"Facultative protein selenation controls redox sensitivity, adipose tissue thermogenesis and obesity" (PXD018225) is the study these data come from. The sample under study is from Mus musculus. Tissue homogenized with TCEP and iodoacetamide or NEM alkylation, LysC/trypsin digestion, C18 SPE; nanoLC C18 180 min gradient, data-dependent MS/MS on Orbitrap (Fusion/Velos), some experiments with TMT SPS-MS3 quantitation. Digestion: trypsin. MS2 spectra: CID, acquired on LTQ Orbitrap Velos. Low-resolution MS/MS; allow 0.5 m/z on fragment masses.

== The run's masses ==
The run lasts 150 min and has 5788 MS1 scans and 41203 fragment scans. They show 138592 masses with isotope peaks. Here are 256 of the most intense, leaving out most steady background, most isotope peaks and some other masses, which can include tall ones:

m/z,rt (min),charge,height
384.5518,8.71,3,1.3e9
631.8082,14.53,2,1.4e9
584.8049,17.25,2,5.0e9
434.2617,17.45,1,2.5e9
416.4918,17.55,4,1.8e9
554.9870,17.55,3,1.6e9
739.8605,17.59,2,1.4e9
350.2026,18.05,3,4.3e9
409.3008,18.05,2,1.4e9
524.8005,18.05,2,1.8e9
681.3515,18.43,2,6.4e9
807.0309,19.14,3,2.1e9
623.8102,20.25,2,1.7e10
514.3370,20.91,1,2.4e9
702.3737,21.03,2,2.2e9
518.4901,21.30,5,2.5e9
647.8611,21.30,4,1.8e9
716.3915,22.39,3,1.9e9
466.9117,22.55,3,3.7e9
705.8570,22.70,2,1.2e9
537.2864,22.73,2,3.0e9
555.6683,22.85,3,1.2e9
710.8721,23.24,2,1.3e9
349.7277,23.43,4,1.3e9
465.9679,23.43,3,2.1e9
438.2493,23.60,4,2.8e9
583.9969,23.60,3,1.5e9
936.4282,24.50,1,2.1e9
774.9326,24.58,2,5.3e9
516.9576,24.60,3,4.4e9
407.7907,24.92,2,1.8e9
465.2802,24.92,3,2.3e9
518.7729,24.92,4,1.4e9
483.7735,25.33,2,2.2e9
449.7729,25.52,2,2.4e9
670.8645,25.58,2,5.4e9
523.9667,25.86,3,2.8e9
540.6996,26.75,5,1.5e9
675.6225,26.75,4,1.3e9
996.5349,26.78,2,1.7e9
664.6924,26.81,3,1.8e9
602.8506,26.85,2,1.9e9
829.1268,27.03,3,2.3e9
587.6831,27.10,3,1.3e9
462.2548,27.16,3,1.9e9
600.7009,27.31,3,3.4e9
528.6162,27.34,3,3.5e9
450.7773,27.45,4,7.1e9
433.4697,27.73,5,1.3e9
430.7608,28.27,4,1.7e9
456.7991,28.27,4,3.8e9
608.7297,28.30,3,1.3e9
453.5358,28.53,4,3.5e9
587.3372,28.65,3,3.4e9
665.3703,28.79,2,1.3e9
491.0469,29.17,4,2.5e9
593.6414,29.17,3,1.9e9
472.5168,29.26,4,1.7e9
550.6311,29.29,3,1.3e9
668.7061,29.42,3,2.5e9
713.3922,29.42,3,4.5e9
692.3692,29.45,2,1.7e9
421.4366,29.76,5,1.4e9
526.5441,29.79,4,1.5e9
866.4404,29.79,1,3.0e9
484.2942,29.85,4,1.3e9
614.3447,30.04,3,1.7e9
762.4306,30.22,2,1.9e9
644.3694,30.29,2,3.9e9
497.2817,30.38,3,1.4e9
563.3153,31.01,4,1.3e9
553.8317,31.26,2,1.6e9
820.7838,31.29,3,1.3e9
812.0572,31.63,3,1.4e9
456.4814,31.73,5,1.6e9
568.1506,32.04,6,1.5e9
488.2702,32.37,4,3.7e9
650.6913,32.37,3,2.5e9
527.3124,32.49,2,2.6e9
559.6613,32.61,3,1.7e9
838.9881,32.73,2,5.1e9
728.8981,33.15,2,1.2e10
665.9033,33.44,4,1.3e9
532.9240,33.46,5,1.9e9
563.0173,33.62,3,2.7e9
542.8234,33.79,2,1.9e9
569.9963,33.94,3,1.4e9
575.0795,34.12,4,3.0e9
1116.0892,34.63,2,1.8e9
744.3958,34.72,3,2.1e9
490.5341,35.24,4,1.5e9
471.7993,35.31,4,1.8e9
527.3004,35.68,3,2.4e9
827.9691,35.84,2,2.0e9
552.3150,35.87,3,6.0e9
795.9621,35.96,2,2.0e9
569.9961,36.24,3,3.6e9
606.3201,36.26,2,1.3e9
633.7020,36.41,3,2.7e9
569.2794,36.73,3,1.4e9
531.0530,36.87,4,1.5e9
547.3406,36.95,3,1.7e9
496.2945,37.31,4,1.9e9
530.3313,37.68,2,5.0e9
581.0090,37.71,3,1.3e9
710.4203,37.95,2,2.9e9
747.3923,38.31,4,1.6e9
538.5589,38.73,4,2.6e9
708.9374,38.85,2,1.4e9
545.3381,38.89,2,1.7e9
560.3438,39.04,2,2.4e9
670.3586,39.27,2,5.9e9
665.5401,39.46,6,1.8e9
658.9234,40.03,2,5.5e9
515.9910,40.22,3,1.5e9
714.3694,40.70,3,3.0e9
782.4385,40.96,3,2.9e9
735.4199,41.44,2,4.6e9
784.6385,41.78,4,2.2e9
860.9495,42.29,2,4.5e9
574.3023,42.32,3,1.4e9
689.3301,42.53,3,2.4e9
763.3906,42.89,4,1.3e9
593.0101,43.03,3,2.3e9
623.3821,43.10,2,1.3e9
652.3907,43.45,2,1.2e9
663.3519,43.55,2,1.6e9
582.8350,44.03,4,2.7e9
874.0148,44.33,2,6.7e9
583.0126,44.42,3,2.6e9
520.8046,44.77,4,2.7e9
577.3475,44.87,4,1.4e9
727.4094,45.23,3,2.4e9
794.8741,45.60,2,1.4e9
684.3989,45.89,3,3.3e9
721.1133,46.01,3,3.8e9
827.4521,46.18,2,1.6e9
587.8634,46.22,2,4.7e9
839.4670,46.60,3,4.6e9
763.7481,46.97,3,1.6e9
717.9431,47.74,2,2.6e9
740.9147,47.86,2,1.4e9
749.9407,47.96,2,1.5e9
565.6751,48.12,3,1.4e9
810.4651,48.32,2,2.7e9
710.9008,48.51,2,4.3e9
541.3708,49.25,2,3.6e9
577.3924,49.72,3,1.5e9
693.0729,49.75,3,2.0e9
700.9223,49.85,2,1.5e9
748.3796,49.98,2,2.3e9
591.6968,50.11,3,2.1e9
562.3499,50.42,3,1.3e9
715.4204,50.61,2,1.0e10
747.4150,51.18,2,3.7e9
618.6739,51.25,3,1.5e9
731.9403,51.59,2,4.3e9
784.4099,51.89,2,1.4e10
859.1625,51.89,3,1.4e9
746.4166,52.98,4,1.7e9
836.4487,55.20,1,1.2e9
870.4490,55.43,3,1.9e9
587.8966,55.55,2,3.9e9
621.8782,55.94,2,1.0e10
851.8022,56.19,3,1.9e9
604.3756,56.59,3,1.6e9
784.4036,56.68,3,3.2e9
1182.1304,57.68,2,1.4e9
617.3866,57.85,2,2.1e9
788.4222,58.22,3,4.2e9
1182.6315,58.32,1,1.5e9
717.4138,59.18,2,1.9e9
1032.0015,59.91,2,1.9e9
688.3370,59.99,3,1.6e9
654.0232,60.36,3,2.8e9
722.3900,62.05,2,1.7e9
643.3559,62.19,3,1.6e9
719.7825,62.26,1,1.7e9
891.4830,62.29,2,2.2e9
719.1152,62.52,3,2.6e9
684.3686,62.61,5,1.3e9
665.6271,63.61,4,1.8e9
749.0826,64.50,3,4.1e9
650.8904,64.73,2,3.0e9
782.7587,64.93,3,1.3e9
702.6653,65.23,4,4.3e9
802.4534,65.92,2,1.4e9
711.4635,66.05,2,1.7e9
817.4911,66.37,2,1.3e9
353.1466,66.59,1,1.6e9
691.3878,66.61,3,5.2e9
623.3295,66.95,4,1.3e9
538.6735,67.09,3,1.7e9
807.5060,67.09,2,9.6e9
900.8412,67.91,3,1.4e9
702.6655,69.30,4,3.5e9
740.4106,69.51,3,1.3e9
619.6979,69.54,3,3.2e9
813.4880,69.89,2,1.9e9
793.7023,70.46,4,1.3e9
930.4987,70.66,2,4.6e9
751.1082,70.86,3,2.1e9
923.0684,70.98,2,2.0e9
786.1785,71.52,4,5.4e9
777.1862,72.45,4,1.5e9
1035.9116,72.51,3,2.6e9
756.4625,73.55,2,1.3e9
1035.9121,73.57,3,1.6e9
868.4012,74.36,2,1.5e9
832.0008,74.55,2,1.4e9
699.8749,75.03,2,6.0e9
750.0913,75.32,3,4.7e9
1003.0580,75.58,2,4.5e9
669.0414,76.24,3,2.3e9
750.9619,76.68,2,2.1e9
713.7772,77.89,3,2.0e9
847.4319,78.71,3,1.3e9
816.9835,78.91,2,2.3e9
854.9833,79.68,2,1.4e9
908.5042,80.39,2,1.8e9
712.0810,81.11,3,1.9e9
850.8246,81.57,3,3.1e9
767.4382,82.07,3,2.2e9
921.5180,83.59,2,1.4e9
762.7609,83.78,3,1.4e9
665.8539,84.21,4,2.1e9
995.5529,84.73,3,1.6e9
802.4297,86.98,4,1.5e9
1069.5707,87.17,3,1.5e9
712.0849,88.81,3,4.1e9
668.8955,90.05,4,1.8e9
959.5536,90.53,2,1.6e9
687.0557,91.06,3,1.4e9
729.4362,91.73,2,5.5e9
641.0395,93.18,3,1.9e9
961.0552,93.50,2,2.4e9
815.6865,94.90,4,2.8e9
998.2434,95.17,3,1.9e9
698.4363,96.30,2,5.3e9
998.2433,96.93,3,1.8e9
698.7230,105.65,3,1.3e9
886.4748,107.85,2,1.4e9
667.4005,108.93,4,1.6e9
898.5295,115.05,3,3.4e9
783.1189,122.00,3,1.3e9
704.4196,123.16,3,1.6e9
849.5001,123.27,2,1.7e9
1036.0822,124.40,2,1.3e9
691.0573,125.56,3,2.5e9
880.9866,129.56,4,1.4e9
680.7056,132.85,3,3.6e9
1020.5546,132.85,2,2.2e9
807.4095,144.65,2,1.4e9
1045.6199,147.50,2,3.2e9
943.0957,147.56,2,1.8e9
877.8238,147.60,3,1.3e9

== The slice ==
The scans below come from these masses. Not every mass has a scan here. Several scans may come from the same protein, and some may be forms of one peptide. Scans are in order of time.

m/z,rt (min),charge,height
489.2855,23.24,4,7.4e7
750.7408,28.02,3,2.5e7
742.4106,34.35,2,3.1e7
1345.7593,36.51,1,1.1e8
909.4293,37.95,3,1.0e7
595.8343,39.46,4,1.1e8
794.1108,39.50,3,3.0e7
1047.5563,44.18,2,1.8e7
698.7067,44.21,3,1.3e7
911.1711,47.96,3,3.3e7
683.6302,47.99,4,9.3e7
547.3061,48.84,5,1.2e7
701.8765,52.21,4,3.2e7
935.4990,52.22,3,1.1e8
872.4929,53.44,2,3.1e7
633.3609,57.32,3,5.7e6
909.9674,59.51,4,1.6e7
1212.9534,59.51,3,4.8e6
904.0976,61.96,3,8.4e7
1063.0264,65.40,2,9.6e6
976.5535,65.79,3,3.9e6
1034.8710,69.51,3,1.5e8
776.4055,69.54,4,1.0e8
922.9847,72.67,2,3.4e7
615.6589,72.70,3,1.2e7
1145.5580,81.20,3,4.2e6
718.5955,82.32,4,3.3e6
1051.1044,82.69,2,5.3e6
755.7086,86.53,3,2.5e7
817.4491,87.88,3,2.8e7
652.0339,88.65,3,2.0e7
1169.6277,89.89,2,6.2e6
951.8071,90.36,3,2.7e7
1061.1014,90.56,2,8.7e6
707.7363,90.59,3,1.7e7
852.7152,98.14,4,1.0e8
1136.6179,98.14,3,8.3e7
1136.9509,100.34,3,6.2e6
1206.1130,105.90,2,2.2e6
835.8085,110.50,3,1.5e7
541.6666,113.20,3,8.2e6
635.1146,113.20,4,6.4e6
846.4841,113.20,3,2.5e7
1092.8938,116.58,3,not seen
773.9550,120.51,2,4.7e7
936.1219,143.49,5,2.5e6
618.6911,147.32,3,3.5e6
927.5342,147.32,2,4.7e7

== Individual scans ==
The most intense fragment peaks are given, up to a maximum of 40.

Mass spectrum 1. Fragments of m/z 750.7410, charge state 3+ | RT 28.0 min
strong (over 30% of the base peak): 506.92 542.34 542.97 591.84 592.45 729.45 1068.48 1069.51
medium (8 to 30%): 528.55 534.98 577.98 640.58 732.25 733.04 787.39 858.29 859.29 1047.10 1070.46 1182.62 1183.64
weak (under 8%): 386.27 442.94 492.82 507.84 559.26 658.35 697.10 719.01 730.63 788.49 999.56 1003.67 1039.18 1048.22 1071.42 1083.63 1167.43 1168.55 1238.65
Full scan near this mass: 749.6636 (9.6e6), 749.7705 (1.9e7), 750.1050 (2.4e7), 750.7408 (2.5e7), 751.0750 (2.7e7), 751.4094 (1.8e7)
Interpreted peaks: b1 = 386.27, b5(2+) = 442.94, b6(2+) = 506.92, y9(2+) = 534.98, b7(2+) = 542.34, b8(2+) = 591.84, b9(2+) = 640.58, b10(2+) = 697.10, b11(2+) = 732.25, y6 = 787.39, y7 = 858.29, y7 13C = 859.29, y9 = 1068.48, y9 13C = 1069.51, b7 = 1083.63, y10 = 1167.43, y10 13C = 1168.55, b8 = 1182.62, b8 13C = 1183.64, y11 = 1238.65
Rank 1: [TMT6plex]-RQEQIQAVPIANC[Nethylmaleimide]QAAR 99%

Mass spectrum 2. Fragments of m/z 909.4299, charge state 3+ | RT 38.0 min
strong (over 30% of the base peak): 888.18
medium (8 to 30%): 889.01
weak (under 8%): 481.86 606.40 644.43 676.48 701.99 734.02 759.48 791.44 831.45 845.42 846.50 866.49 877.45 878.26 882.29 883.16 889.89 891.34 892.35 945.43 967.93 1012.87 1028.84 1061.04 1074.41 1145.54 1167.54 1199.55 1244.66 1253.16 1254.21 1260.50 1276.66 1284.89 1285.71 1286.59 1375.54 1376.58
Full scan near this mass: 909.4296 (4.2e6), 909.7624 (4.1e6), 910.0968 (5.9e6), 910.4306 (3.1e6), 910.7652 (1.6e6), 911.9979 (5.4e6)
Interpreted peaks: y7(2+) = 481.86, b3 = 606.40, y10(2+) = 676.48, y11(2+) = 734.02, y14(2+) = 891.34, y19(2+) = 1199.55, b9 = 1260.50, b10 = 1375.54, b10 13C = 1376.58
Rank 1: [TMT6plex]-VYNPQNAEDDM[Oxidation]IEMEEERLR 85%; or [TMT6plex]-VYNPQNAEDDMIEM[Oxidation]EEERLR 10%
The peaks do not settle the modification site.

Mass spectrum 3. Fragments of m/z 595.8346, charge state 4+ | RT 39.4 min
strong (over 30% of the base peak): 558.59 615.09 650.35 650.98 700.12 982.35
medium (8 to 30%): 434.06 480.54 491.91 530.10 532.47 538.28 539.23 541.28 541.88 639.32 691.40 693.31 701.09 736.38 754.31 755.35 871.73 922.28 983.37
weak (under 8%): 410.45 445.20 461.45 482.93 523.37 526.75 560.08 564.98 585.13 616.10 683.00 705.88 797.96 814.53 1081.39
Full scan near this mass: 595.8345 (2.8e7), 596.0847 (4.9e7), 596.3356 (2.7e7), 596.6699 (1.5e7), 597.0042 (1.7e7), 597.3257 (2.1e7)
Interpreted peaks: b5(2+) = 480.54, y7(2+) = 491.91, b6(2+) = 530.10, y8-H2O(2+) = 532.47, y4 = 538.28, y4 13C = 539.23, y8(2+) = 541.28, b7(2+) = 558.59, b8(2+) = 615.09, y5 = 639.32, b9(2+) = 650.35, b10-NH3(2+) or b10-H2O(2+) = 691.40, b15(3+) = 693.31, b10(2+) = 700.12, y6-H2O or b16(3+) = 736.38, y6 = 754.31, y6 13C = 755.35, b12(2+) = 871.73, b13(2+) = 922.28, y7 = 982.35, y7 13C = 983.37, y8 = 1081.39
Rank 1: [TMT6plex]-K[TMT6plex]TTGLVGLAVC[Nethylmaleimide]DTPHER 99%

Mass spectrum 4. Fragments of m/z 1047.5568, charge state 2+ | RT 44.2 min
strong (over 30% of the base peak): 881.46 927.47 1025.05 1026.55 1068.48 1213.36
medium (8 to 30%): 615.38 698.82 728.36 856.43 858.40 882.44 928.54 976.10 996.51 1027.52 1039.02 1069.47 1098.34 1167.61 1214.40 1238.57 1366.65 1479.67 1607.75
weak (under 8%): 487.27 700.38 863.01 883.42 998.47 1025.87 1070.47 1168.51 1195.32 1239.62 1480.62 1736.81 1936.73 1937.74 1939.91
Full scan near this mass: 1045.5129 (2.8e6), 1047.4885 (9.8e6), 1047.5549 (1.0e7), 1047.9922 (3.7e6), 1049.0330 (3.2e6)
Against scan 1, the neutral mass is about 156.10 Da lighter. The peaks in common include that scan's y7, y9, y10 and y11. Moved by the same mass: that scan's b7 to 927.47 (b6 here), b8 to 1026.55 (b7 here).
Interpreted peaks: b2 = 487.27, b3 = 615.38, a4 = 700.38, b4 = 728.36, b5 = 856.43, y7 = 858.40, b6 = 927.47, b6 13C = 928.54, a7 = 998.47, b7 = 1026.55, b7 13C = 1027.52, y9 = 1068.48, y9 13C = 1069.47, y10 = 1167.61, y10 13C = 1168.51, y11 = 1238.57, y11 13C = 1239.62, y12 = 1366.65, y13 = 1479.67, y13 13C = 1480.62, y14 = 1607.75, y15 = 1736.81
Rank 1: [TMT6plex]-QEQIQAVPIANC[Nethylmaleimide]QAAR 99%

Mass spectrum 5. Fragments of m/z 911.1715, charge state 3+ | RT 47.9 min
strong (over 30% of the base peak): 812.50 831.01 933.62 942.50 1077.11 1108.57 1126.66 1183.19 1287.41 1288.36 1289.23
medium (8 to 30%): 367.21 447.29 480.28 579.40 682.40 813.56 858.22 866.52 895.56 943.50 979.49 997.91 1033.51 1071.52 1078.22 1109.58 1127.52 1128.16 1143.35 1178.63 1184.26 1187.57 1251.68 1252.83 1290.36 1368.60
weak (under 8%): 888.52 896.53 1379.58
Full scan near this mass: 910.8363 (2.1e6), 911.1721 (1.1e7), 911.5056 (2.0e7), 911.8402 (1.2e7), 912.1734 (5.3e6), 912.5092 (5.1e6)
Interpreted peaks: b1 = 367.21, y2 = 447.29, b2 = 480.28, b3 = 579.40, b10(2+) = 682.40, y12(2+) = 812.50, b13(2+) = 831.01, b6 = 866.52, b14(2+) = 895.56, y14(2+) = 933.62, y6 = 942.50, y6 13C = 943.50, b7 = 979.49, y15(2+) = 997.91, y16(2+) = 1033.51, y7 = 1071.52, y17(2+) = 1077.11, b8 = 1108.57, b8 13C = 1109.58, y18(2+) = 1126.66, b18(2+) = 1143.35, b19(2+) = 1178.63, y19(2+) = 1183.19, y10 = 1368.60
Rank 1: [TMT6plex]-HLVSAELEVRPAEEPC[Nethylmaleimide]AVAK[TMT6plex] 99%

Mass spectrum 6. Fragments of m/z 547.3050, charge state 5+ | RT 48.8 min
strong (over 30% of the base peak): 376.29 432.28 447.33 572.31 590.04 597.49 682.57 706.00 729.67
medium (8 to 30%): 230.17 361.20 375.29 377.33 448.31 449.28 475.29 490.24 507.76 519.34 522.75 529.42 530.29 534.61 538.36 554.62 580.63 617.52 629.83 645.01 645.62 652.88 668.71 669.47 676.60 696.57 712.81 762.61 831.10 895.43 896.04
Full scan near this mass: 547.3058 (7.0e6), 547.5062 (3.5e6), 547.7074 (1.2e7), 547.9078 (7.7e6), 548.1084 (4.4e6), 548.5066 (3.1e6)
Interpreted peaks: y1 = 376.29, y2 = 447.33, y2 13C = 448.31, b7(2+) = 490.24, y3-NH3 = 529.42, y3-NH3 13C = 530.29, b13(3+) or b8(2+) = 554.62, b14(3+) = 597.49, y4 = 617.52, b15(3+) = 629.83, b10(2+) = 682.57, b16(3+) = 706.00, b17(3+) = 729.67, b18(3+) or y11(2+) = 762.61, b13(2+) = 831.10, b14(2+) = 895.43
Rank 1: [TMT6plex]-HLVSAELEVRPAEEPC[Nethylmaleimide]AVAK[TMT6plex] as its M+1 isotope 99%

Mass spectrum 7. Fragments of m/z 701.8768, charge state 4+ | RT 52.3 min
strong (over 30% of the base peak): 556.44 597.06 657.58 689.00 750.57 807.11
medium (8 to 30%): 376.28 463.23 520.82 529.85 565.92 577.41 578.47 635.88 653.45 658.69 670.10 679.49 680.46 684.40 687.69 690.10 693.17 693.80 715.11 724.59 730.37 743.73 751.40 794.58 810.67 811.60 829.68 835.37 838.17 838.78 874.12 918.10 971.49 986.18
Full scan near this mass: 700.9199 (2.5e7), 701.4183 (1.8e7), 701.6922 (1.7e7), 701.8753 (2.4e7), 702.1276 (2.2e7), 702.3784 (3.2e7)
Interpreted peaks: y1 = 376.28, y2 = 463.23, y3 = 577.41, y3 13C = 578.47, y6(2+) = 597.06, y7(2+) = 653.45, b9(2+) = 679.49, y8(2+) = 689.00, b10(2+) = 715.11, y9(2+) = 724.59, b4 = 730.37, b11(2+) = 750.57, b12(2+) = 807.11, y5 = 835.37, y10(2+) = 838.78, y11(2+) = 874.12, b6 = 971.49
Rank 1: [TMT6plex]-NEQELQSAC[Nethylmaleimide]AALK[TMT6plex]EENSK[TMT6plex] 99%

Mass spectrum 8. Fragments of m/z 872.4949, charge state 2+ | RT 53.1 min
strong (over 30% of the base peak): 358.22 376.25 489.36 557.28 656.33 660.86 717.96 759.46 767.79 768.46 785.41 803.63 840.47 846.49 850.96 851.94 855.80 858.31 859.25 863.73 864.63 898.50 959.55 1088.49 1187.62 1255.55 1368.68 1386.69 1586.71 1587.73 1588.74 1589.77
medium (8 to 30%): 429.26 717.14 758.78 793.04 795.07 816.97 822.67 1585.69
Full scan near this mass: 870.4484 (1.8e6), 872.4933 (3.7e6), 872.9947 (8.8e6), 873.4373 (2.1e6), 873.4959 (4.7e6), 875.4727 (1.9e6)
Interpreted peaks: b1 = 358.22, y1 = 376.25, b2 = 429.26, y2 = 489.36, b3 = 557.28, b4 = 656.33, b5 = 785.41, y4 = 846.49, precursor-H2O(2+) = 863.73, b6 = 898.50, y5 = 959.55, y6 = 1088.49, y7 = 1187.62, b8 = 1255.55, b9 = 1368.68, y9 = 1386.69
Rank 1: [TMT6plex]-QAQVEIC[Nethylmaleimide]ELK[TMT6plex] 99%

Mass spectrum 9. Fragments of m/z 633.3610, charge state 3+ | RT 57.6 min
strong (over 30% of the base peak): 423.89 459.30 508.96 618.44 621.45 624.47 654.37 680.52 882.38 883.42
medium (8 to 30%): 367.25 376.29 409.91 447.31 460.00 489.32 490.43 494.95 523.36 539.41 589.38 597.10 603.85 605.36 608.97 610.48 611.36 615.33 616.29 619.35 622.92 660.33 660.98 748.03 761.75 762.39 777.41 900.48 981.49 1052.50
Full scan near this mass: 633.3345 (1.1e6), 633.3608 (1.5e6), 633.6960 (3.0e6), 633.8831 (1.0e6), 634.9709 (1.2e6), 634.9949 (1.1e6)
Interpreted peaks: b5(2+) = 367.25, y1 = 376.29, b6(2+) = 423.89, b7(2+) = 459.30, b8(2+) = 508.96, b3 = 523.36, y2 = 539.41, b9(2+) = 622.92, y3 = 654.37, b10(2+) = 680.52, b11(2+) = 762.39, y4 = 882.38, y4 13C = 883.42, y5 = 981.49, y6 = 1052.50
Rank 1: [TMT6plex]-GHVPLIAVC[Nethylmaleimide]DYK[TMT6plex] 99%

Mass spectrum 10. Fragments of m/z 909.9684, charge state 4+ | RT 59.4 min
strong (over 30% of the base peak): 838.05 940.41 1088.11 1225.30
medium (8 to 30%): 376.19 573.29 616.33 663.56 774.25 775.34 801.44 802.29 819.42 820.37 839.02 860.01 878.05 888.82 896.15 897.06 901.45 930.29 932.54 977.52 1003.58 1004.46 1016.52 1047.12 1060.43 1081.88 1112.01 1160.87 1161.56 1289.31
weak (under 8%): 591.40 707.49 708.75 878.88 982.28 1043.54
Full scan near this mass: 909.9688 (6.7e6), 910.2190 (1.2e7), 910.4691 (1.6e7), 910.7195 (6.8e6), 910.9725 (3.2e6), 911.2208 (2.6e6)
Interpreted peaks: y1 = 376.19, y3-H2O = 573.29, y3 = 591.40, b7(2+) = 616.33, y9(2+) = 708.75, b10(2+) = 774.25, y4-H2O = 801.44, y4 = 819.42, y4 13C = 820.37, b11(2+) = 838.05, b13(2+) = 930.29, y5 = 932.54, y14(2+) = 982.28, b14(2+) = 1003.58, y6-NH3 = 1043.54, b15(2+) = 1047.12, y6 = 1060.43, b16(2+) = 1112.01, b17(2+) = 1161.56, b18(2+) = 1225.30, b19(2+) = 1289.31
Rank 1: [TMT6plex]-K[TMT6plex]SEPETTGEEQPSFSEVQQQLC[Nethylmaleimide]NTK[TMT6plex] 99%

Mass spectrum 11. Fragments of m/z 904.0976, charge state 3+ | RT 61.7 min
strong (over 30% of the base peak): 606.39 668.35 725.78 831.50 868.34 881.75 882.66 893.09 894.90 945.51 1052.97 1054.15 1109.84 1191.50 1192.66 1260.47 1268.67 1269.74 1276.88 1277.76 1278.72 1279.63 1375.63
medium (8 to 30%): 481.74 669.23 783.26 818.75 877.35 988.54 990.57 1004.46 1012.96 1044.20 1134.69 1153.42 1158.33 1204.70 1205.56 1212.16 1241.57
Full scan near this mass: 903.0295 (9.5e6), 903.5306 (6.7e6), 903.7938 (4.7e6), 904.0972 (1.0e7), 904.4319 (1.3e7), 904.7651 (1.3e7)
Compared with scan 2, the neutral mass is about 16.00 Da lighter. Shared peaks include scan 2's b3, b10 and y7(2+). Shifted by that mass, divided by the ion's charge: that scan's y10(2+) to 668.35, y11(2+) to 725.78, y19(2+) to 1191.50.
Interpreted peaks: y7(2+) = 481.74, b3 = 606.39, y10(2+) = 668.35, y11(2+) = 725.78, y12(2+) = 783.26, y6 or b5 = 831.50, b6 = 945.51, a7 = 988.54, y16(2+) = 1004.46, y17-H2O(2+) = 1044.20, y17(2+) = 1052.97, y18(2+) = 1109.84, y19(2+) = 1191.50, y9 = 1204.70, b18(2+) = 1212.16, b19(2+) = 1268.67, b10 = 1375.63
Rank 1: [TMT6plex]-VYNPQNAEDDMIEMEEERLR 99%

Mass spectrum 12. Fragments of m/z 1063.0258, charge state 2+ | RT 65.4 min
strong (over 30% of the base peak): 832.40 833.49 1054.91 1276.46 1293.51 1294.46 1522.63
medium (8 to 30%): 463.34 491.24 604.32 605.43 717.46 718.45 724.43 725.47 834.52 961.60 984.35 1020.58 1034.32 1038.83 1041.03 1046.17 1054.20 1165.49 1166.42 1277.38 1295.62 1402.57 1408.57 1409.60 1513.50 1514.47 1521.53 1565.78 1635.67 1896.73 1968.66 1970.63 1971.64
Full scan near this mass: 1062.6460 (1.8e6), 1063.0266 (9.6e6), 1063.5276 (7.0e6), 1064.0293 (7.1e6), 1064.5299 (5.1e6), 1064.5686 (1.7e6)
Interpreted peaks: a2 = 463.34, b2 = 491.24, b3 = 604.32, b3 13C = 605.43, b4 = 717.46, y6 = 724.43, y6 13C = 725.47, b5 = 832.40, precursor-H2O(2+) = 1054.20, precursor-NH3(2+) = 1054.91, y9 = 1165.49, y9 13C = 1166.42, y10-NH3 = 1276.46, y10-NH3 13C = 1277.38, y10 = 1293.51, y11 = 1408.57, y12 = 1521.53
Rank 1: [TMT6plex]-NFILDQC[Nethylmaleimide]NVYNSGQR 90%

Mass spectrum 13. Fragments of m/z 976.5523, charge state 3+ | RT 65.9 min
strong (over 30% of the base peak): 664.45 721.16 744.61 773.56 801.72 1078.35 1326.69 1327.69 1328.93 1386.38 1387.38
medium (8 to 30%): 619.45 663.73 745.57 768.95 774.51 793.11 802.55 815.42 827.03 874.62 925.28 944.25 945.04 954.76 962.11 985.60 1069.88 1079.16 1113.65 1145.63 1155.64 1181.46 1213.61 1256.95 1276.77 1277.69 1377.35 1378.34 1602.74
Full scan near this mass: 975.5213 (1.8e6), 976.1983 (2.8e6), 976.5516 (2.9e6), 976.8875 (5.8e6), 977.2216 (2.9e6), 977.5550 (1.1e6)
Interpreted peaks: b7(2+) = 663.73, b8(2+) = 721.16, y10(2+) = 744.61, b2 = 773.56, b2 13C = 774.51, y11(2+) = 801.72, y4 = 815.42, y6 = 985.60, y16(2+) = 1078.35, y7 = 1113.65, y17(2+) = 1256.95, y8 = 1276.77, y8 13C = 1277.69, b7 = 1326.69, b7 13C = 1327.69, b17(2+) = 1377.35
Rank 1: [TMT6plex]-WK[TMT6plex]PPMIDNPNYQGIWK[TMT6plex]PR 99%

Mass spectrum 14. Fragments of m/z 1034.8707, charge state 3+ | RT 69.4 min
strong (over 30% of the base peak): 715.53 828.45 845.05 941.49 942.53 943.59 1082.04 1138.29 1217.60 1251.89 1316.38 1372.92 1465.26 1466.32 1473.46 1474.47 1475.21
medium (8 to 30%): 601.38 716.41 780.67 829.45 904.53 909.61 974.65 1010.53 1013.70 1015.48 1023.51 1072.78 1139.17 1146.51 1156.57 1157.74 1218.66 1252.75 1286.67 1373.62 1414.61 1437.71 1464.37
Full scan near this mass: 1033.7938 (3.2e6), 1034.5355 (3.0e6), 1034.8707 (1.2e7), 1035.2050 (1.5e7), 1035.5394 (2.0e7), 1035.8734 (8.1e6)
Interpreted peaks: b3 = 601.38, y11(2+) = 780.67, b5 = 828.45, b5 13C = 829.45, y12(2+) = 845.05, y5 = 904.53, y13(2+) = 909.61, b6 = 941.49, b6 13C = 942.53, b14(2+) = 943.59, b7-H2O = 1010.53, y6-H2O = 1015.48, y17(2+) = 1138.29, y7 = 1146.51, b8 = 1156.57, y8 = 1217.60, y8 13C = 1218.66, y19(2+) = 1251.89, y20(2+) = 1316.38, y21(2+) = 1372.92, b10 = 1414.61
Rank 1: [TMT6plex]-ELENLLSQEEEENVALEEENK[TMT6plex]R 99%

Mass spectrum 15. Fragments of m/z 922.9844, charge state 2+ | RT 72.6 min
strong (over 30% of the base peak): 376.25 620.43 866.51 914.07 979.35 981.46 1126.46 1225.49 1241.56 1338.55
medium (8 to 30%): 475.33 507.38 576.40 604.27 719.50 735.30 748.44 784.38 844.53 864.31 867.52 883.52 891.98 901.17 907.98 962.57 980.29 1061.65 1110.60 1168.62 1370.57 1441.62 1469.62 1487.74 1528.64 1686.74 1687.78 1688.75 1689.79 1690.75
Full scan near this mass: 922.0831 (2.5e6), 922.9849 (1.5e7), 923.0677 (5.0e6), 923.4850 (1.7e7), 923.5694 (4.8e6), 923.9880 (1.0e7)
Interpreted peaks: y1 = 376.25, b3 = 475.33, y2 = 507.38, a4 = 576.40, b4 = 604.27, y3 = 620.43, y4 = 719.50, b5 = 735.30, b6 = 864.31, y5 = 866.51, y5 13C = 867.52, precursor-H2O(2+) = 914.07, b7 = 979.35, b7 13C = 980.29, y6 = 981.46, y7 = 1110.60, b8 = 1126.46, b9 = 1225.49, y8 = 1241.56, b10 = 1338.55, y9 = 1370.57, y10 = 1441.62, b11 = 1469.62, y11 = 1528.64
Rank 1: [TMT6plex]-SSAEMEDFVLMK[TMT6plex] 99%

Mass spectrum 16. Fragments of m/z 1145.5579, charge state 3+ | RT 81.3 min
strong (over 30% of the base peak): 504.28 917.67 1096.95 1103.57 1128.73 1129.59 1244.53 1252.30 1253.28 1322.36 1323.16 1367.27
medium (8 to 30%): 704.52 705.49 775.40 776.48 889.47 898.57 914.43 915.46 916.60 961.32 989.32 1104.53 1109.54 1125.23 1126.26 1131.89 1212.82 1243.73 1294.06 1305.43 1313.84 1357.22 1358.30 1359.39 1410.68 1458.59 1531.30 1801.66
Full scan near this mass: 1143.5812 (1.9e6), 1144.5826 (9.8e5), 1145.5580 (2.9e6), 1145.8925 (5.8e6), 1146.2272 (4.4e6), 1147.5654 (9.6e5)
Interpreted peaks: y2 = 504.28, y4 = 704.52, y5 = 775.40, y14(2+) = 889.47, b9-H2O = 914.43, y15(2+) = 917.67, y18(2+) = 1096.95, b12 or y21-NH3(2+) = 1243.73, y21(2+) = 1252.30, b26-H2O(2+) = 1357.22
Rank 1: NETASQTSLPDVNNEGDQAVMEETVASLQK[TMT6plex] 90%

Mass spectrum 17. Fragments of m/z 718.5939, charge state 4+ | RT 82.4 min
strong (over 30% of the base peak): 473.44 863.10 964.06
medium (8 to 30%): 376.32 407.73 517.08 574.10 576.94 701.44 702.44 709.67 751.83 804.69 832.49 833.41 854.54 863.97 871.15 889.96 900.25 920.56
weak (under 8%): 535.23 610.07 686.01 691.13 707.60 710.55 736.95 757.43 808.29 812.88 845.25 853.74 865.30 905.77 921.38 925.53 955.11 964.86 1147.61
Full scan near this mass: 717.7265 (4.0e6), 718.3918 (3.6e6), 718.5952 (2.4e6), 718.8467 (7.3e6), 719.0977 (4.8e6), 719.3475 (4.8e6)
Interpreted peaks: b7(2+) = 473.44, b8(2+) or b3-H2O = 517.08, b3 = 535.23, b5-H2O = 701.44, b6 = 832.49, b6 13C = 833.41, y17(2+) = 863.10, y18(2+) = 920.56, y9 = 925.53, y19-H2O(2+) = 955.11, y19(2+) = 964.06, b9 = 1147.61
Rank 1: [TMT6plex]-ASFPSILSDPDPDSSNSGFDSSVASR 60%

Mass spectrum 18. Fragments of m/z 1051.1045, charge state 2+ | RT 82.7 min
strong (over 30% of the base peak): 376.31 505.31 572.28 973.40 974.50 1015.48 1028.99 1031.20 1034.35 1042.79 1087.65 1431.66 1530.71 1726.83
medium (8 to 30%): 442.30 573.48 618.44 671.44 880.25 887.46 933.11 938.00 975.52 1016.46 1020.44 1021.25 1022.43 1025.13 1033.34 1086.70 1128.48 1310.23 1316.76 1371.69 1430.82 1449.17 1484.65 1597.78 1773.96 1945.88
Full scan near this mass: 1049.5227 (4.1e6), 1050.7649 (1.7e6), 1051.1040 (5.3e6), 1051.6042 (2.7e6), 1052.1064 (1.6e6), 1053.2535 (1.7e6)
Interpreted peaks: y1 = 376.31, y2 = 505.31, b3 = 572.28, y3 = 618.44, b4 = 671.44, y13(2+) = 887.46, y6 = 973.40, y6 13C = 974.50, b7 = 1015.48, b7 13C = 1016.46, y7 = 1086.70, b8 = 1128.48, y9 = 1316.76, y10 = 1430.82
Rank 1: [TMT6plex]-VNEVNTEINQLIEK[TMT6plex] 99%

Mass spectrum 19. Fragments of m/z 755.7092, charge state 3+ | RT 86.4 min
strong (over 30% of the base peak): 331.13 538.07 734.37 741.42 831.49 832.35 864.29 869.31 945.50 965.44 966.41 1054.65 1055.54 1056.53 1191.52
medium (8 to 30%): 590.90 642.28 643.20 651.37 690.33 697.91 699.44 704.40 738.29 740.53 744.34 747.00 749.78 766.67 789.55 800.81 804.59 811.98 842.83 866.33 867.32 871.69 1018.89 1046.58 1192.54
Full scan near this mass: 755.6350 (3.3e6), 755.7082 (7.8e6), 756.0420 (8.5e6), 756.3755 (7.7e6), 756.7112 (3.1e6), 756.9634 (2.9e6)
Interpreted peaks: y2 = 331.13, y9(2+) = 538.07, precursor-H2O(3+) = 749.78, b12(2+) = 804.59, y14(2+) = 842.83, b5 = 866.33, y15(2+) = 871.69, b6 = 965.44, b6 13C = 966.41, b8 = 1191.52, b8 13C = 1192.54
Rank 1: [TMT6plex]-FFGGC[Nethylmaleimide]VPEMALTPDDRR 90%

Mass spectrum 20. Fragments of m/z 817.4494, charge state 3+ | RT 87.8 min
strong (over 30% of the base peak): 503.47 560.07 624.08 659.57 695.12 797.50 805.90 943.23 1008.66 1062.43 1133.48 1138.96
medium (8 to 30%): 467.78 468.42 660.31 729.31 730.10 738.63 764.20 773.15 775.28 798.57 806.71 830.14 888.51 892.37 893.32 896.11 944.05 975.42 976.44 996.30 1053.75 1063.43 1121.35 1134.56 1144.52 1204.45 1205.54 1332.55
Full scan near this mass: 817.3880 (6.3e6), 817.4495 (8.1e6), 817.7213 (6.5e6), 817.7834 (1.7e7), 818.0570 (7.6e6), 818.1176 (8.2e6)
Interpreted peaks: b6(2+) = 467.78, b7(2+) = 503.47, b8(2+) = 560.07, b9(2+) = 624.08, b10(2+) = 659.57, y6 = 660.31, b11(2+) = 695.12, b12(2+) = 738.63, y7 = 775.28, b5 = 797.50, b5 13C = 798.57, y8 = 888.51, b15(2+) = 896.11, y9 = 975.42, y9 13C = 976.44, b17(2+) = 996.30, b18(2+) = 1053.75, y10 = 1062.43, y10 13C = 1063.43, y11 = 1133.48, y11 13C = 1134.56, b20(2+) = 1138.96, y12 = 1204.45, y13 = 1332.55
Rank 1: [TMT6plex]-VQLVQHAIQAASSIDAEDGLR 99%

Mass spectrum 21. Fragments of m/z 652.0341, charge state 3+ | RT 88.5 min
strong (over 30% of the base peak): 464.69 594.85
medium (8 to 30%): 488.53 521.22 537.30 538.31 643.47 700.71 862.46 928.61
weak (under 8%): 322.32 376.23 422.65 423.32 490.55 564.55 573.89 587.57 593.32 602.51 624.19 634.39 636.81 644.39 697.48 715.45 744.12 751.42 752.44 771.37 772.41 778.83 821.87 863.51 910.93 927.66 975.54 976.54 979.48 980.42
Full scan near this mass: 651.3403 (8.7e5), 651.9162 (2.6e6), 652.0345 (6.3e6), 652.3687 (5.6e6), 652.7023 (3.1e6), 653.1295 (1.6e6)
Interpreted peaks: y7(2+) = 376.23, b7(2+) = 488.53, y5 = 537.30, y5 13C = 538.31, b8-H2O(2+) = 593.32, b8(2+) = 602.51, b5-H2O = 697.48, b10-H2O(2+) = 700.71, b5 = 715.45, y7 = 751.42, b6 = 862.46, b6 13C = 863.51, b7 = 975.54, y8 = 979.48
Rank 1: [TMT6plex]-ILATSFIC[Nethylmaleimide]TLPAGHR 90%

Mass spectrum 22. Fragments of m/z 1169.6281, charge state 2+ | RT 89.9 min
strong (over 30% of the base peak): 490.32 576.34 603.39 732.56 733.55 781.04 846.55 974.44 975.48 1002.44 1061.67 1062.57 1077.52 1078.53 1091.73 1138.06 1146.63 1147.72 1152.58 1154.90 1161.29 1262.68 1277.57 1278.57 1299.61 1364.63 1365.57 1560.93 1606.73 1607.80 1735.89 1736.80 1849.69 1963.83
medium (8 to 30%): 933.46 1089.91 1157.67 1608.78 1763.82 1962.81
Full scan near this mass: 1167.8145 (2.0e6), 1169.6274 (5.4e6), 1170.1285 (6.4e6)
Interpreted peaks: b2 = 490.32, y3 = 576.34, b3 = 603.39, b5 = 846.55, y5 = 933.46, b6 = 974.44, b7 = 1061.67, y7 = 1077.52, y7 13C = 1078.53, b8-NH3 = 1157.67, y9 = 1277.57, y10 = 1364.63, y12 = 1606.73, y13 = 1735.89, b15 = 1962.81, b15 13C = 1963.83
Rank 1: [TMT6plex]-FLLENQSLSGSC[Nethylmaleimide]ESLK[TMT6plex] 99%

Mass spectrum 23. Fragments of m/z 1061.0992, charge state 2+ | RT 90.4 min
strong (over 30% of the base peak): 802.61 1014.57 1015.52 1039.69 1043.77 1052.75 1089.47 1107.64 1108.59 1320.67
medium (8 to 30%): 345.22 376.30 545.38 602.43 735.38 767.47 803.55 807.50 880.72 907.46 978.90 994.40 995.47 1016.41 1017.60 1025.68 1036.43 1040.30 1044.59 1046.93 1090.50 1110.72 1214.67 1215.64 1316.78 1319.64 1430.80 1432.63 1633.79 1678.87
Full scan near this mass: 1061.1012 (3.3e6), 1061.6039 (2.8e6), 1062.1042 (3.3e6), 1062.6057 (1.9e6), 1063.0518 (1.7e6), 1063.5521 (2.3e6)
Interpreted peaks: b1 = 345.22, y1 = 376.30, b3 = 545.38, y3 = 602.43, y5 = 802.61, y5 13C = 803.55, b6 = 907.46, b7 = 994.40, y7 = 1014.57, b8-H2O = 1089.47, b8 = 1107.64, b8 13C = 1108.59, y8-NH3 = 1110.72, y9 = 1214.67, b10 = 1319.64
Rank 1: [TMT6plex]-DVTFNTSLPDAEILK[TMT6plex] 99%

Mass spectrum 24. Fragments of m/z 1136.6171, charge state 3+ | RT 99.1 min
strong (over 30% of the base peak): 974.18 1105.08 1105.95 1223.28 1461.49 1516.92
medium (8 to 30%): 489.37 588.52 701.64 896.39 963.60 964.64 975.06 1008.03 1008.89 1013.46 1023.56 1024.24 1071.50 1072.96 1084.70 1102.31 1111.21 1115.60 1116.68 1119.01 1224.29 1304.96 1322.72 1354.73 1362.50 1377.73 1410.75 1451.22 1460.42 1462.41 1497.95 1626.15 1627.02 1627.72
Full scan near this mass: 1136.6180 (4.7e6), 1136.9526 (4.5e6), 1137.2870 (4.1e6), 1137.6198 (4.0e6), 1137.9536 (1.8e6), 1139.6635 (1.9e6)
Interpreted peaks: y2 = 489.37, y3 = 588.52, y4 = 701.64, y6 = 963.60, y6 13C = 964.64, y13(2+) = 974.18, b13(2+) = 1008.03, b6 = 1013.46, y14(2+) = 1023.56, b14(2+) = 1072.96, b17(2+) = 1223.28, b18(2+) = 1304.96, y19(2+) = 1322.72, b9 = 1362.50, y20-H2O(2+) = 1377.73, b20(2+) = 1410.75, y21(2+) or b21-H2O(2+) = 1451.22, b21(2+) = 1460.42, b10 = 1461.49, b10 13C = 1462.41, b22(2+) = 1516.92
Rank 1: [TMT6plex]-YNEETFGYEVPVK[TMT6plex]EEGDYVLVLK[TMT6plex] 99%

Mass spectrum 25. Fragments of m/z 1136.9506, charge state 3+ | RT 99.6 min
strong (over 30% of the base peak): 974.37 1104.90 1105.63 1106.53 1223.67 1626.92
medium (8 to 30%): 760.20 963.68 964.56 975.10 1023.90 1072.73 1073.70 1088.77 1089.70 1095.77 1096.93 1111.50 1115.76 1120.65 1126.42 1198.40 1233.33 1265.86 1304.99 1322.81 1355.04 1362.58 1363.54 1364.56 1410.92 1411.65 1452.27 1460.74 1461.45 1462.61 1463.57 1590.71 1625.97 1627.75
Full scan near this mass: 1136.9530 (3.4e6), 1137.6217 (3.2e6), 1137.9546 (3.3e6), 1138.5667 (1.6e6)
Interpreted peaks: no ion series assigned
Rank 1: none found

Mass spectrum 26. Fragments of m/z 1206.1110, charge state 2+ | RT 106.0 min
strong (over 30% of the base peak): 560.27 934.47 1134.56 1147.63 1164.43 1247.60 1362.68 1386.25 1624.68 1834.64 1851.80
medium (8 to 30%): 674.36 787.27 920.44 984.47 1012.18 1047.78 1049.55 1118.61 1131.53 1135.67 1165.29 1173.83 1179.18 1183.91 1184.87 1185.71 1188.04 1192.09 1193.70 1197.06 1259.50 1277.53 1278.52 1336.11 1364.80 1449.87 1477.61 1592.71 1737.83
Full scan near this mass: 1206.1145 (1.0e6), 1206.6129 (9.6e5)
Interpreted peaks: b3 = 560.27, y6 = 674.36, y7 = 787.27, b6 = 920.44, y8 = 934.47, y17(2+) = 984.47, b7 = 1049.55, y10 = 1134.56, y10 13C = 1135.67, b8 = 1164.43, b8 13C = 1165.29, precursor-H2O(2+) = 1197.06, y11 = 1247.60, b9-H2O = 1259.50, b9 = 1277.53, b9 13C = 1278.52, y12 = 1362.68, b11 = 1477.61, y14 = 1592.71, b12 = 1624.68, b13 = 1737.83, y16 = 1851.80
Rank 1: [TMT6plex]-SQDQMTEDLSLFLGNNTIR 99%

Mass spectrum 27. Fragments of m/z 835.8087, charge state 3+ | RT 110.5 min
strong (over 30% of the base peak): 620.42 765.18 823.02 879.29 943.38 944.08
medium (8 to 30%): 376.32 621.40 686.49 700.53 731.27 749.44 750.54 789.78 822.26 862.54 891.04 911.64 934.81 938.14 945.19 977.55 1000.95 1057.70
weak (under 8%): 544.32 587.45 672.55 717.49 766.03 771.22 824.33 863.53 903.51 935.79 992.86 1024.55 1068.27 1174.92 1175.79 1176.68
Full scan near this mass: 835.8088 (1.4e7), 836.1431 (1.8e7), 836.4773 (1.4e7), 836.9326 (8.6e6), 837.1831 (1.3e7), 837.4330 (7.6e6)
Interpreted peaks: y1 = 376.32, b1 = 587.45, y3 = 620.42, y3 13C = 621.40, a2 = 672.55, b2 or b8(2+) = 700.53, y4 = 749.44, b9(2+) = 765.18, b10(2+) = 822.26, y5 = 862.54, y5 13C = 863.53, b11(2+) = 879.29, y13(2+) = 903.51, b4 = 911.64, b12(2+) = 943.38, y6 = 977.55
Rank 1: [TMT6plex]-K[TMT6plex]IPNPD[Dehydrated]FFEDLEPFK[TMT6plex] 55%; or [TMT6plex]-K[TMT6plex]IPNPDFFE[Dehydrated]DLEPFK[TMT6plex] 30%
The peaks do not settle the modification site.

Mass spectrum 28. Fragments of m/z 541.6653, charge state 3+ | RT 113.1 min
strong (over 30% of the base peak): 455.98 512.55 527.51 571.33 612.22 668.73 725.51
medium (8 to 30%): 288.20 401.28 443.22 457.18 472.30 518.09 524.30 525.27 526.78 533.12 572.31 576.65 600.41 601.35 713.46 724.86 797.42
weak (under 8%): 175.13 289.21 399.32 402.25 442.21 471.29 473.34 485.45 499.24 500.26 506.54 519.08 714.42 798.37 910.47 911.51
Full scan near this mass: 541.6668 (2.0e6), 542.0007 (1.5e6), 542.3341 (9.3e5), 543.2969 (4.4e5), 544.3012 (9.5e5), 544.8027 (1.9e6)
Interpreted peaks: y1 = 175.13, y2 = 288.20, b7(2+) = 399.32, y3 = 401.28, y3 13C = 402.25, b8(2+) = 455.98, y4 = 472.30, b4 = 500.26, b9(2+) = 512.55, y9(2+) = 526.78, b5 = 571.33, b5 13C = 572.31, b10(2+) = 576.65, y5 = 600.41, y5 13C = 601.35, b11(2+) = 612.22, b12(2+) = 668.73, y6 = 713.46, b13(2+) = 724.86, b7 = 797.42, b7 13C = 798.37, b8 = 910.47, b8 13C = 911.51
Rank 1: [TMT6plex]-AGAAAPELLQALLR 99%

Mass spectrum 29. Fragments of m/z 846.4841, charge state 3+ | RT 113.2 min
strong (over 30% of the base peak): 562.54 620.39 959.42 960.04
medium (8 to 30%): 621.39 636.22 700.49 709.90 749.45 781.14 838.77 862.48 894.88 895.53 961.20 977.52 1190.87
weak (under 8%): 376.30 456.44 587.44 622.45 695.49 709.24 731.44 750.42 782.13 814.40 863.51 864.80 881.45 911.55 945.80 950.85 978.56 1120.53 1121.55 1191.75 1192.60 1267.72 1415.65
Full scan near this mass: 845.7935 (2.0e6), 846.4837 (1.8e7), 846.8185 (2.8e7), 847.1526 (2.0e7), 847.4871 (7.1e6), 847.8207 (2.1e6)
Interpreted peaks: y1 = 376.30, b4(2+) = 456.44, b6(2+) = 562.54, b1 = 587.44, y3 = 620.39, y3 13C = 621.39, b7(2+) = 636.22, b2 = 700.49, b8(2+) = 709.90, y4-H2O = 731.44, y4 = 749.45, y4 13C = 750.42, b9(2+) = 781.14, y11(2+) = 814.40, b10(2+) = 838.77, y5 = 862.48, b11(2+) = 894.88, b4 = 911.55, b12(2+) = 959.42, y6 = 977.52, y6 13C = 978.56, y7 = 1120.53, y7 13C = 1121.55, y8 = 1267.72
Rank 1: [TMT6plex]-K[TMT6plex]IPNPDFFE[Methyl]DLEPFK[TMT6plex] 90%

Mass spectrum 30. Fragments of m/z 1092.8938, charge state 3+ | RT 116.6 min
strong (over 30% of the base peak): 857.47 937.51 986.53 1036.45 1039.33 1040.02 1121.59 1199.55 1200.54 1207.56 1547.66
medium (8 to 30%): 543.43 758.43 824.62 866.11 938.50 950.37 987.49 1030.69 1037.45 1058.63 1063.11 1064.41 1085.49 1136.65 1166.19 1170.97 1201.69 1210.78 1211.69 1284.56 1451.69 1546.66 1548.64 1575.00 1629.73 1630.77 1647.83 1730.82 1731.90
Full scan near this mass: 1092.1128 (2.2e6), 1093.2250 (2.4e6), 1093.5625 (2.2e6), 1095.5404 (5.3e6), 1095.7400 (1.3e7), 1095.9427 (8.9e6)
Interpreted peaks: b8(2+) = 543.43, b5 = 758.43, y12(2+) = 824.62, b6 = 857.47, b14(2+) = 866.11, y5 = 937.51, y5 13C = 938.50, b7 = 986.53, y16-H2O(2+) = 1030.69, y6 = 1036.45, y6 13C = 1037.45, y16(2+) = 1039.33, b8 = 1085.49, b20(2+) = 1170.97, b9 = 1199.55, b9 13C = 1200.54, y19(2+) = 1210.78, b21(2+) = 1284.56, y11 = 1546.66, b13 = 1629.73, b13 13C = 1630.77, y12 = 1647.83, b14 = 1730.82, b14 13C = 1731.90
Rank 1: [TMT6plex]-IDATQVEVNPFGETPEGQVVC[Nethylmaleimide]FDAK[TMT6plex] 90%

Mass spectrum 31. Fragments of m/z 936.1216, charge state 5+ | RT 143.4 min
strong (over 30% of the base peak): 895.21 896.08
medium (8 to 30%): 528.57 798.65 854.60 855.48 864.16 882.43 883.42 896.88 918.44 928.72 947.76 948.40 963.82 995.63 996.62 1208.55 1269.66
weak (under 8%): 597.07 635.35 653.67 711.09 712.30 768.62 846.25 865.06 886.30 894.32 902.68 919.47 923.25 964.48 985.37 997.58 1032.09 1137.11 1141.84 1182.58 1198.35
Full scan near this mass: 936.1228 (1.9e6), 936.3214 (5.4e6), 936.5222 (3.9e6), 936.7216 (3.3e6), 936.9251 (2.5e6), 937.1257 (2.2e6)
Interpreted peaks: y5(2+) = 528.57, y7(2+) = 653.67, y8(2+) = 711.09, y9(2+) = 768.62, b13(2+) = 798.65, y20(3+) = 864.16, b15(2+) = 883.42, y12(2+) = 895.21, y22(3+) = 928.72, b16(2+) = 947.76, b8 = 1182.58, y31(3+) = 1208.55, b9 = 1269.66
Rank 1: [TMT6plex]-VEFFSSQQSPSAALGQPPPPLPVIALPGVDDSYPPQK[TMT6plex]K[TMT6plex] 90%

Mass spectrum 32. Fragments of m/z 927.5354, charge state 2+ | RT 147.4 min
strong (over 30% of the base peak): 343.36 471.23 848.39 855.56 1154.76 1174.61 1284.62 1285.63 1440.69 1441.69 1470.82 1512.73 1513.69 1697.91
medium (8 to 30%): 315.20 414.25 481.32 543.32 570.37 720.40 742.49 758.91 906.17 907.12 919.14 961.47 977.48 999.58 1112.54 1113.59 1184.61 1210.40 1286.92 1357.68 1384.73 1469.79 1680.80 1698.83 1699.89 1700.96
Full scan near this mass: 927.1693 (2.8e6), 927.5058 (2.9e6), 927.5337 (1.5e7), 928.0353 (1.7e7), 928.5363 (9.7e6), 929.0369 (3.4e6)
Interpreted peaks: a1 = 315.20, b1 = 343.36, b2 = 414.25, b3 = 471.23, y4-NH3 = 481.32, b4 = 570.37, b6 = 742.49, b7 = 855.56, y7 = 999.58, y8 = 1112.54, y10 = 1284.62, y12 = 1440.69, b11 = 1469.79
Rank 1: [TMT6plex]-LAGVTALSC[Nethylmaleimide]WLPLR 99%

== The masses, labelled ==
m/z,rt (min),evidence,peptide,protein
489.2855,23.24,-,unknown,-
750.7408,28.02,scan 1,[TMT6plex]-RQEQIQAVPIANC[Nethylmaleimide]QAAR,Plec
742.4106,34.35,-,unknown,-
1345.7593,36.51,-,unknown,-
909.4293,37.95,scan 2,[TMT6plex]-VYNPQNAEDDM[Oxidation]IEMEEERLR (site uncertain),Nucb2
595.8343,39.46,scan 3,[TMT6plex]-K[TMT6plex]TTGLVGLAVC[Nethylmaleimide]DTPHER,Ndufa5
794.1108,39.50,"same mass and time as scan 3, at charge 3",[TMT6plex]-K[TMT6plex]TTGLVGLAVC[Nethylmaleimide]DTPHER,Ndufa5
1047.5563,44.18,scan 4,[TMT6plex]-QEQIQAVPIANC[Nethylmaleimide]QAAR,Plec
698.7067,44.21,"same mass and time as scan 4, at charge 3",[TMT6plex]-QEQIQAVPIANC[Nethylmaleimide]QAAR,Plec
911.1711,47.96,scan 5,[TMT6plex]-HLVSAELEVRPAEEPC[Nethylmaleimide]AVAK[TMT6plex],Gfm2
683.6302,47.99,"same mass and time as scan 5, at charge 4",[TMT6plex]-HLVSAELEVRPAEEPC[Nethylmaleimide]AVAK[TMT6plex],Gfm2
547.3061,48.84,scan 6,[TMT6plex]-HLVSAELEVRPAEEPC[Nethylmaleimide]AVAK[TMT6plex] as its M+1 isotope,Gfm2
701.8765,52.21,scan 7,[TMT6plex]-NEQELQSAC[Nethylmaleimide]AALK[TMT6plex]EENSK[TMT6plex],Golgb1
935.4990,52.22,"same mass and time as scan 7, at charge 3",[TMT6plex]-NEQELQSAC[Nethylmaleimide]AALK[TMT6plex]EENSK[TMT6plex],Golgb1
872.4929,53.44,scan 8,[TMT6plex]-QAQVEIC[Nethylmaleimide]ELK[TMT6plex],Golgb1
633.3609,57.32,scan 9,[TMT6plex]-GHVPLIAVC[Nethylmaleimide]DYK[TMT6plex],Plec
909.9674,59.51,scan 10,[TMT6plex]-K[TMT6plex]SEPETTGEEQPSFSEVQQQLC[Nethylmaleimide]NTK[TMT6plex],Golgb1
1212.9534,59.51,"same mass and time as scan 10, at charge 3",[TMT6plex]-K[TMT6plex]SEPETTGEEQPSFSEVQQQLC[Nethylmaleimide]NTK[TMT6plex],Golgb1
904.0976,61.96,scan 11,[TMT6plex]-VYNPQNAEDDMIEMEEERLR,Nucb2
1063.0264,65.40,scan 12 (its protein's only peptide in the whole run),[TMT6plex]-NFILDQC[Nethylmaleimide]NVYNSGQR,Hnrnpul2 (rests on one peptide)
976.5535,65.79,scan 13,[TMT6plex]-WK[TMT6plex]PPMIDNPNYQGIWK[TMT6plex]PR,Canx
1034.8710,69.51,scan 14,[TMT6plex]-ELENLLSQEEEENVALEEENK[TMT6plex]R,Golgb1
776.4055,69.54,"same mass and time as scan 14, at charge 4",[TMT6plex]-ELENLLSQEEEENVALEEENK[TMT6plex]R,Golgb1
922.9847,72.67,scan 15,[TMT6plex]-SSAEMEDFVLMK[TMT6plex],Golgb1
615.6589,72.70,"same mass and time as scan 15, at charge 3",[TMT6plex]-SSAEMEDFVLMK[TMT6plex],Golgb1
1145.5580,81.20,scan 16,NETASQTSLPDVNNEGDQAVMEETVASLQK[TMT6plex],Golgb1
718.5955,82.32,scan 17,[TMT6plex]-ASFPSILSDPDPDSSNSGFDSSVASR (uncertain),"Cnot11, if the peptide is right"
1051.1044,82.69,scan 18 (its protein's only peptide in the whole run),[TMT6plex]-VNEVNTEINQLIEK[TMT6plex],Ift81 (rests on one peptide)
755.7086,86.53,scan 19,[TMT6plex]-FFGGC[Nethylmaleimide]VPEMALTPDDRR,Mars1
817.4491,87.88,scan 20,[TMT6plex]-VQLVQHAIQAASSIDAEDGLR,Edem3
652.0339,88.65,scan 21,[TMT6plex]-ILATSFIC[Nethylmaleimide]TLPAGHR,Mars1
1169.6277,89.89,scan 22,[TMT6plex]-FLLENQSLSGSC[Nethylmaleimide]ESLK[TMT6plex],Golgb1
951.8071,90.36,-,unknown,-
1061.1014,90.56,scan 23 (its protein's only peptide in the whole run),[TMT6plex]-DVTFNTSLPDAEILK[TMT6plex],Map3k20 (rests on one peptide)
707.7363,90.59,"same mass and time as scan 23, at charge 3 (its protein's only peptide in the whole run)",[TMT6plex]-DVTFNTSLPDAEILK[TMT6plex],Map3k20 (rests on one peptide)
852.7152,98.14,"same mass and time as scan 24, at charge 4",[TMT6plex]-YNEETFGYEVPVK[TMT6plex]EEGDYVLVLK[TMT6plex],Mlec
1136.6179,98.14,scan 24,[TMT6plex]-YNEETFGYEVPVK[TMT6plex]EEGDYVLVLK[TMT6plex],Mlec
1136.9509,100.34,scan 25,unknown,-
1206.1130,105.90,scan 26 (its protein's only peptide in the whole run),[TMT6plex]-SQDQMTEDLSLFLGNNTIR,Zc3h14 (rests on one peptide)
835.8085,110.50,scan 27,[TMT6plex]-K[TMT6plex]IPNPD[Dehydrated]FFEDLEPFK[TMT6plex] (site uncertain),Canx
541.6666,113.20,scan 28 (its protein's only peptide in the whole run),[TMT6plex]-AGAAAPELLQALLR,Nfkb2 (rests on one peptide)
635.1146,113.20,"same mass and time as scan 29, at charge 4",[TMT6plex]-K[TMT6plex]IPNPDFFE[Methyl]DLEPFK[TMT6plex],Canx
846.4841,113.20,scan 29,[TMT6plex]-K[TMT6plex]IPNPDFFE[Methyl]DLEPFK[TMT6plex],Canx
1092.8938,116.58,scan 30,[TMT6plex]-IDATQVEVNPFGETPEGQVVC[Nethylmaleimide]FDAK[TMT6plex],Suclg2
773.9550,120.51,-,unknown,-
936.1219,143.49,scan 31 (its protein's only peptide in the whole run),[TMT6plex]-VEFFSSQQSPSAALGQPPPPLPVIALPGVDDSYPPQK[TMT6plex]K[TMT6plex],Chsy3 (rests on one peptide)
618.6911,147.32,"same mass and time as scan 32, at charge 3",[TMT6plex]-LAGVTALSC[Nethylmaleimide]WLPLR,Lypla1
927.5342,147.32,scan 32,[TMT6plex]-LAGVTALSC[Nethylmaleimide]WLPLR,Lypla1

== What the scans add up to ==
- Scans 1, 4 and 9: 3 peptides of Plectin (Plec, Q9QXS1). These scans cover residues 950-961 and 1374-1390 of its 4691 residues.
- Scans 7, 8, 10, 14, 15, 16 and 22: 7 peptides of Golgb1 protein (Golgb1, B2RWW2). These scans cover residues 181-192, 395-412, 454-483, 1445-1454, 1547-1562, 2400-2421 and 3102-3126 of its 3238 residues.
- Scans 13, 27 and 29: 2 peptides of Calnexin (Canx, P35564). These scans cover residues 384-416 of its 591 residues.
- Scans 19 and 21: 2 peptides of Methionine--tRNA ligase, cytoplasmic (Mars1, Q68FL6). These scans cover residues 666-682 and 782-796 of its 902 residues.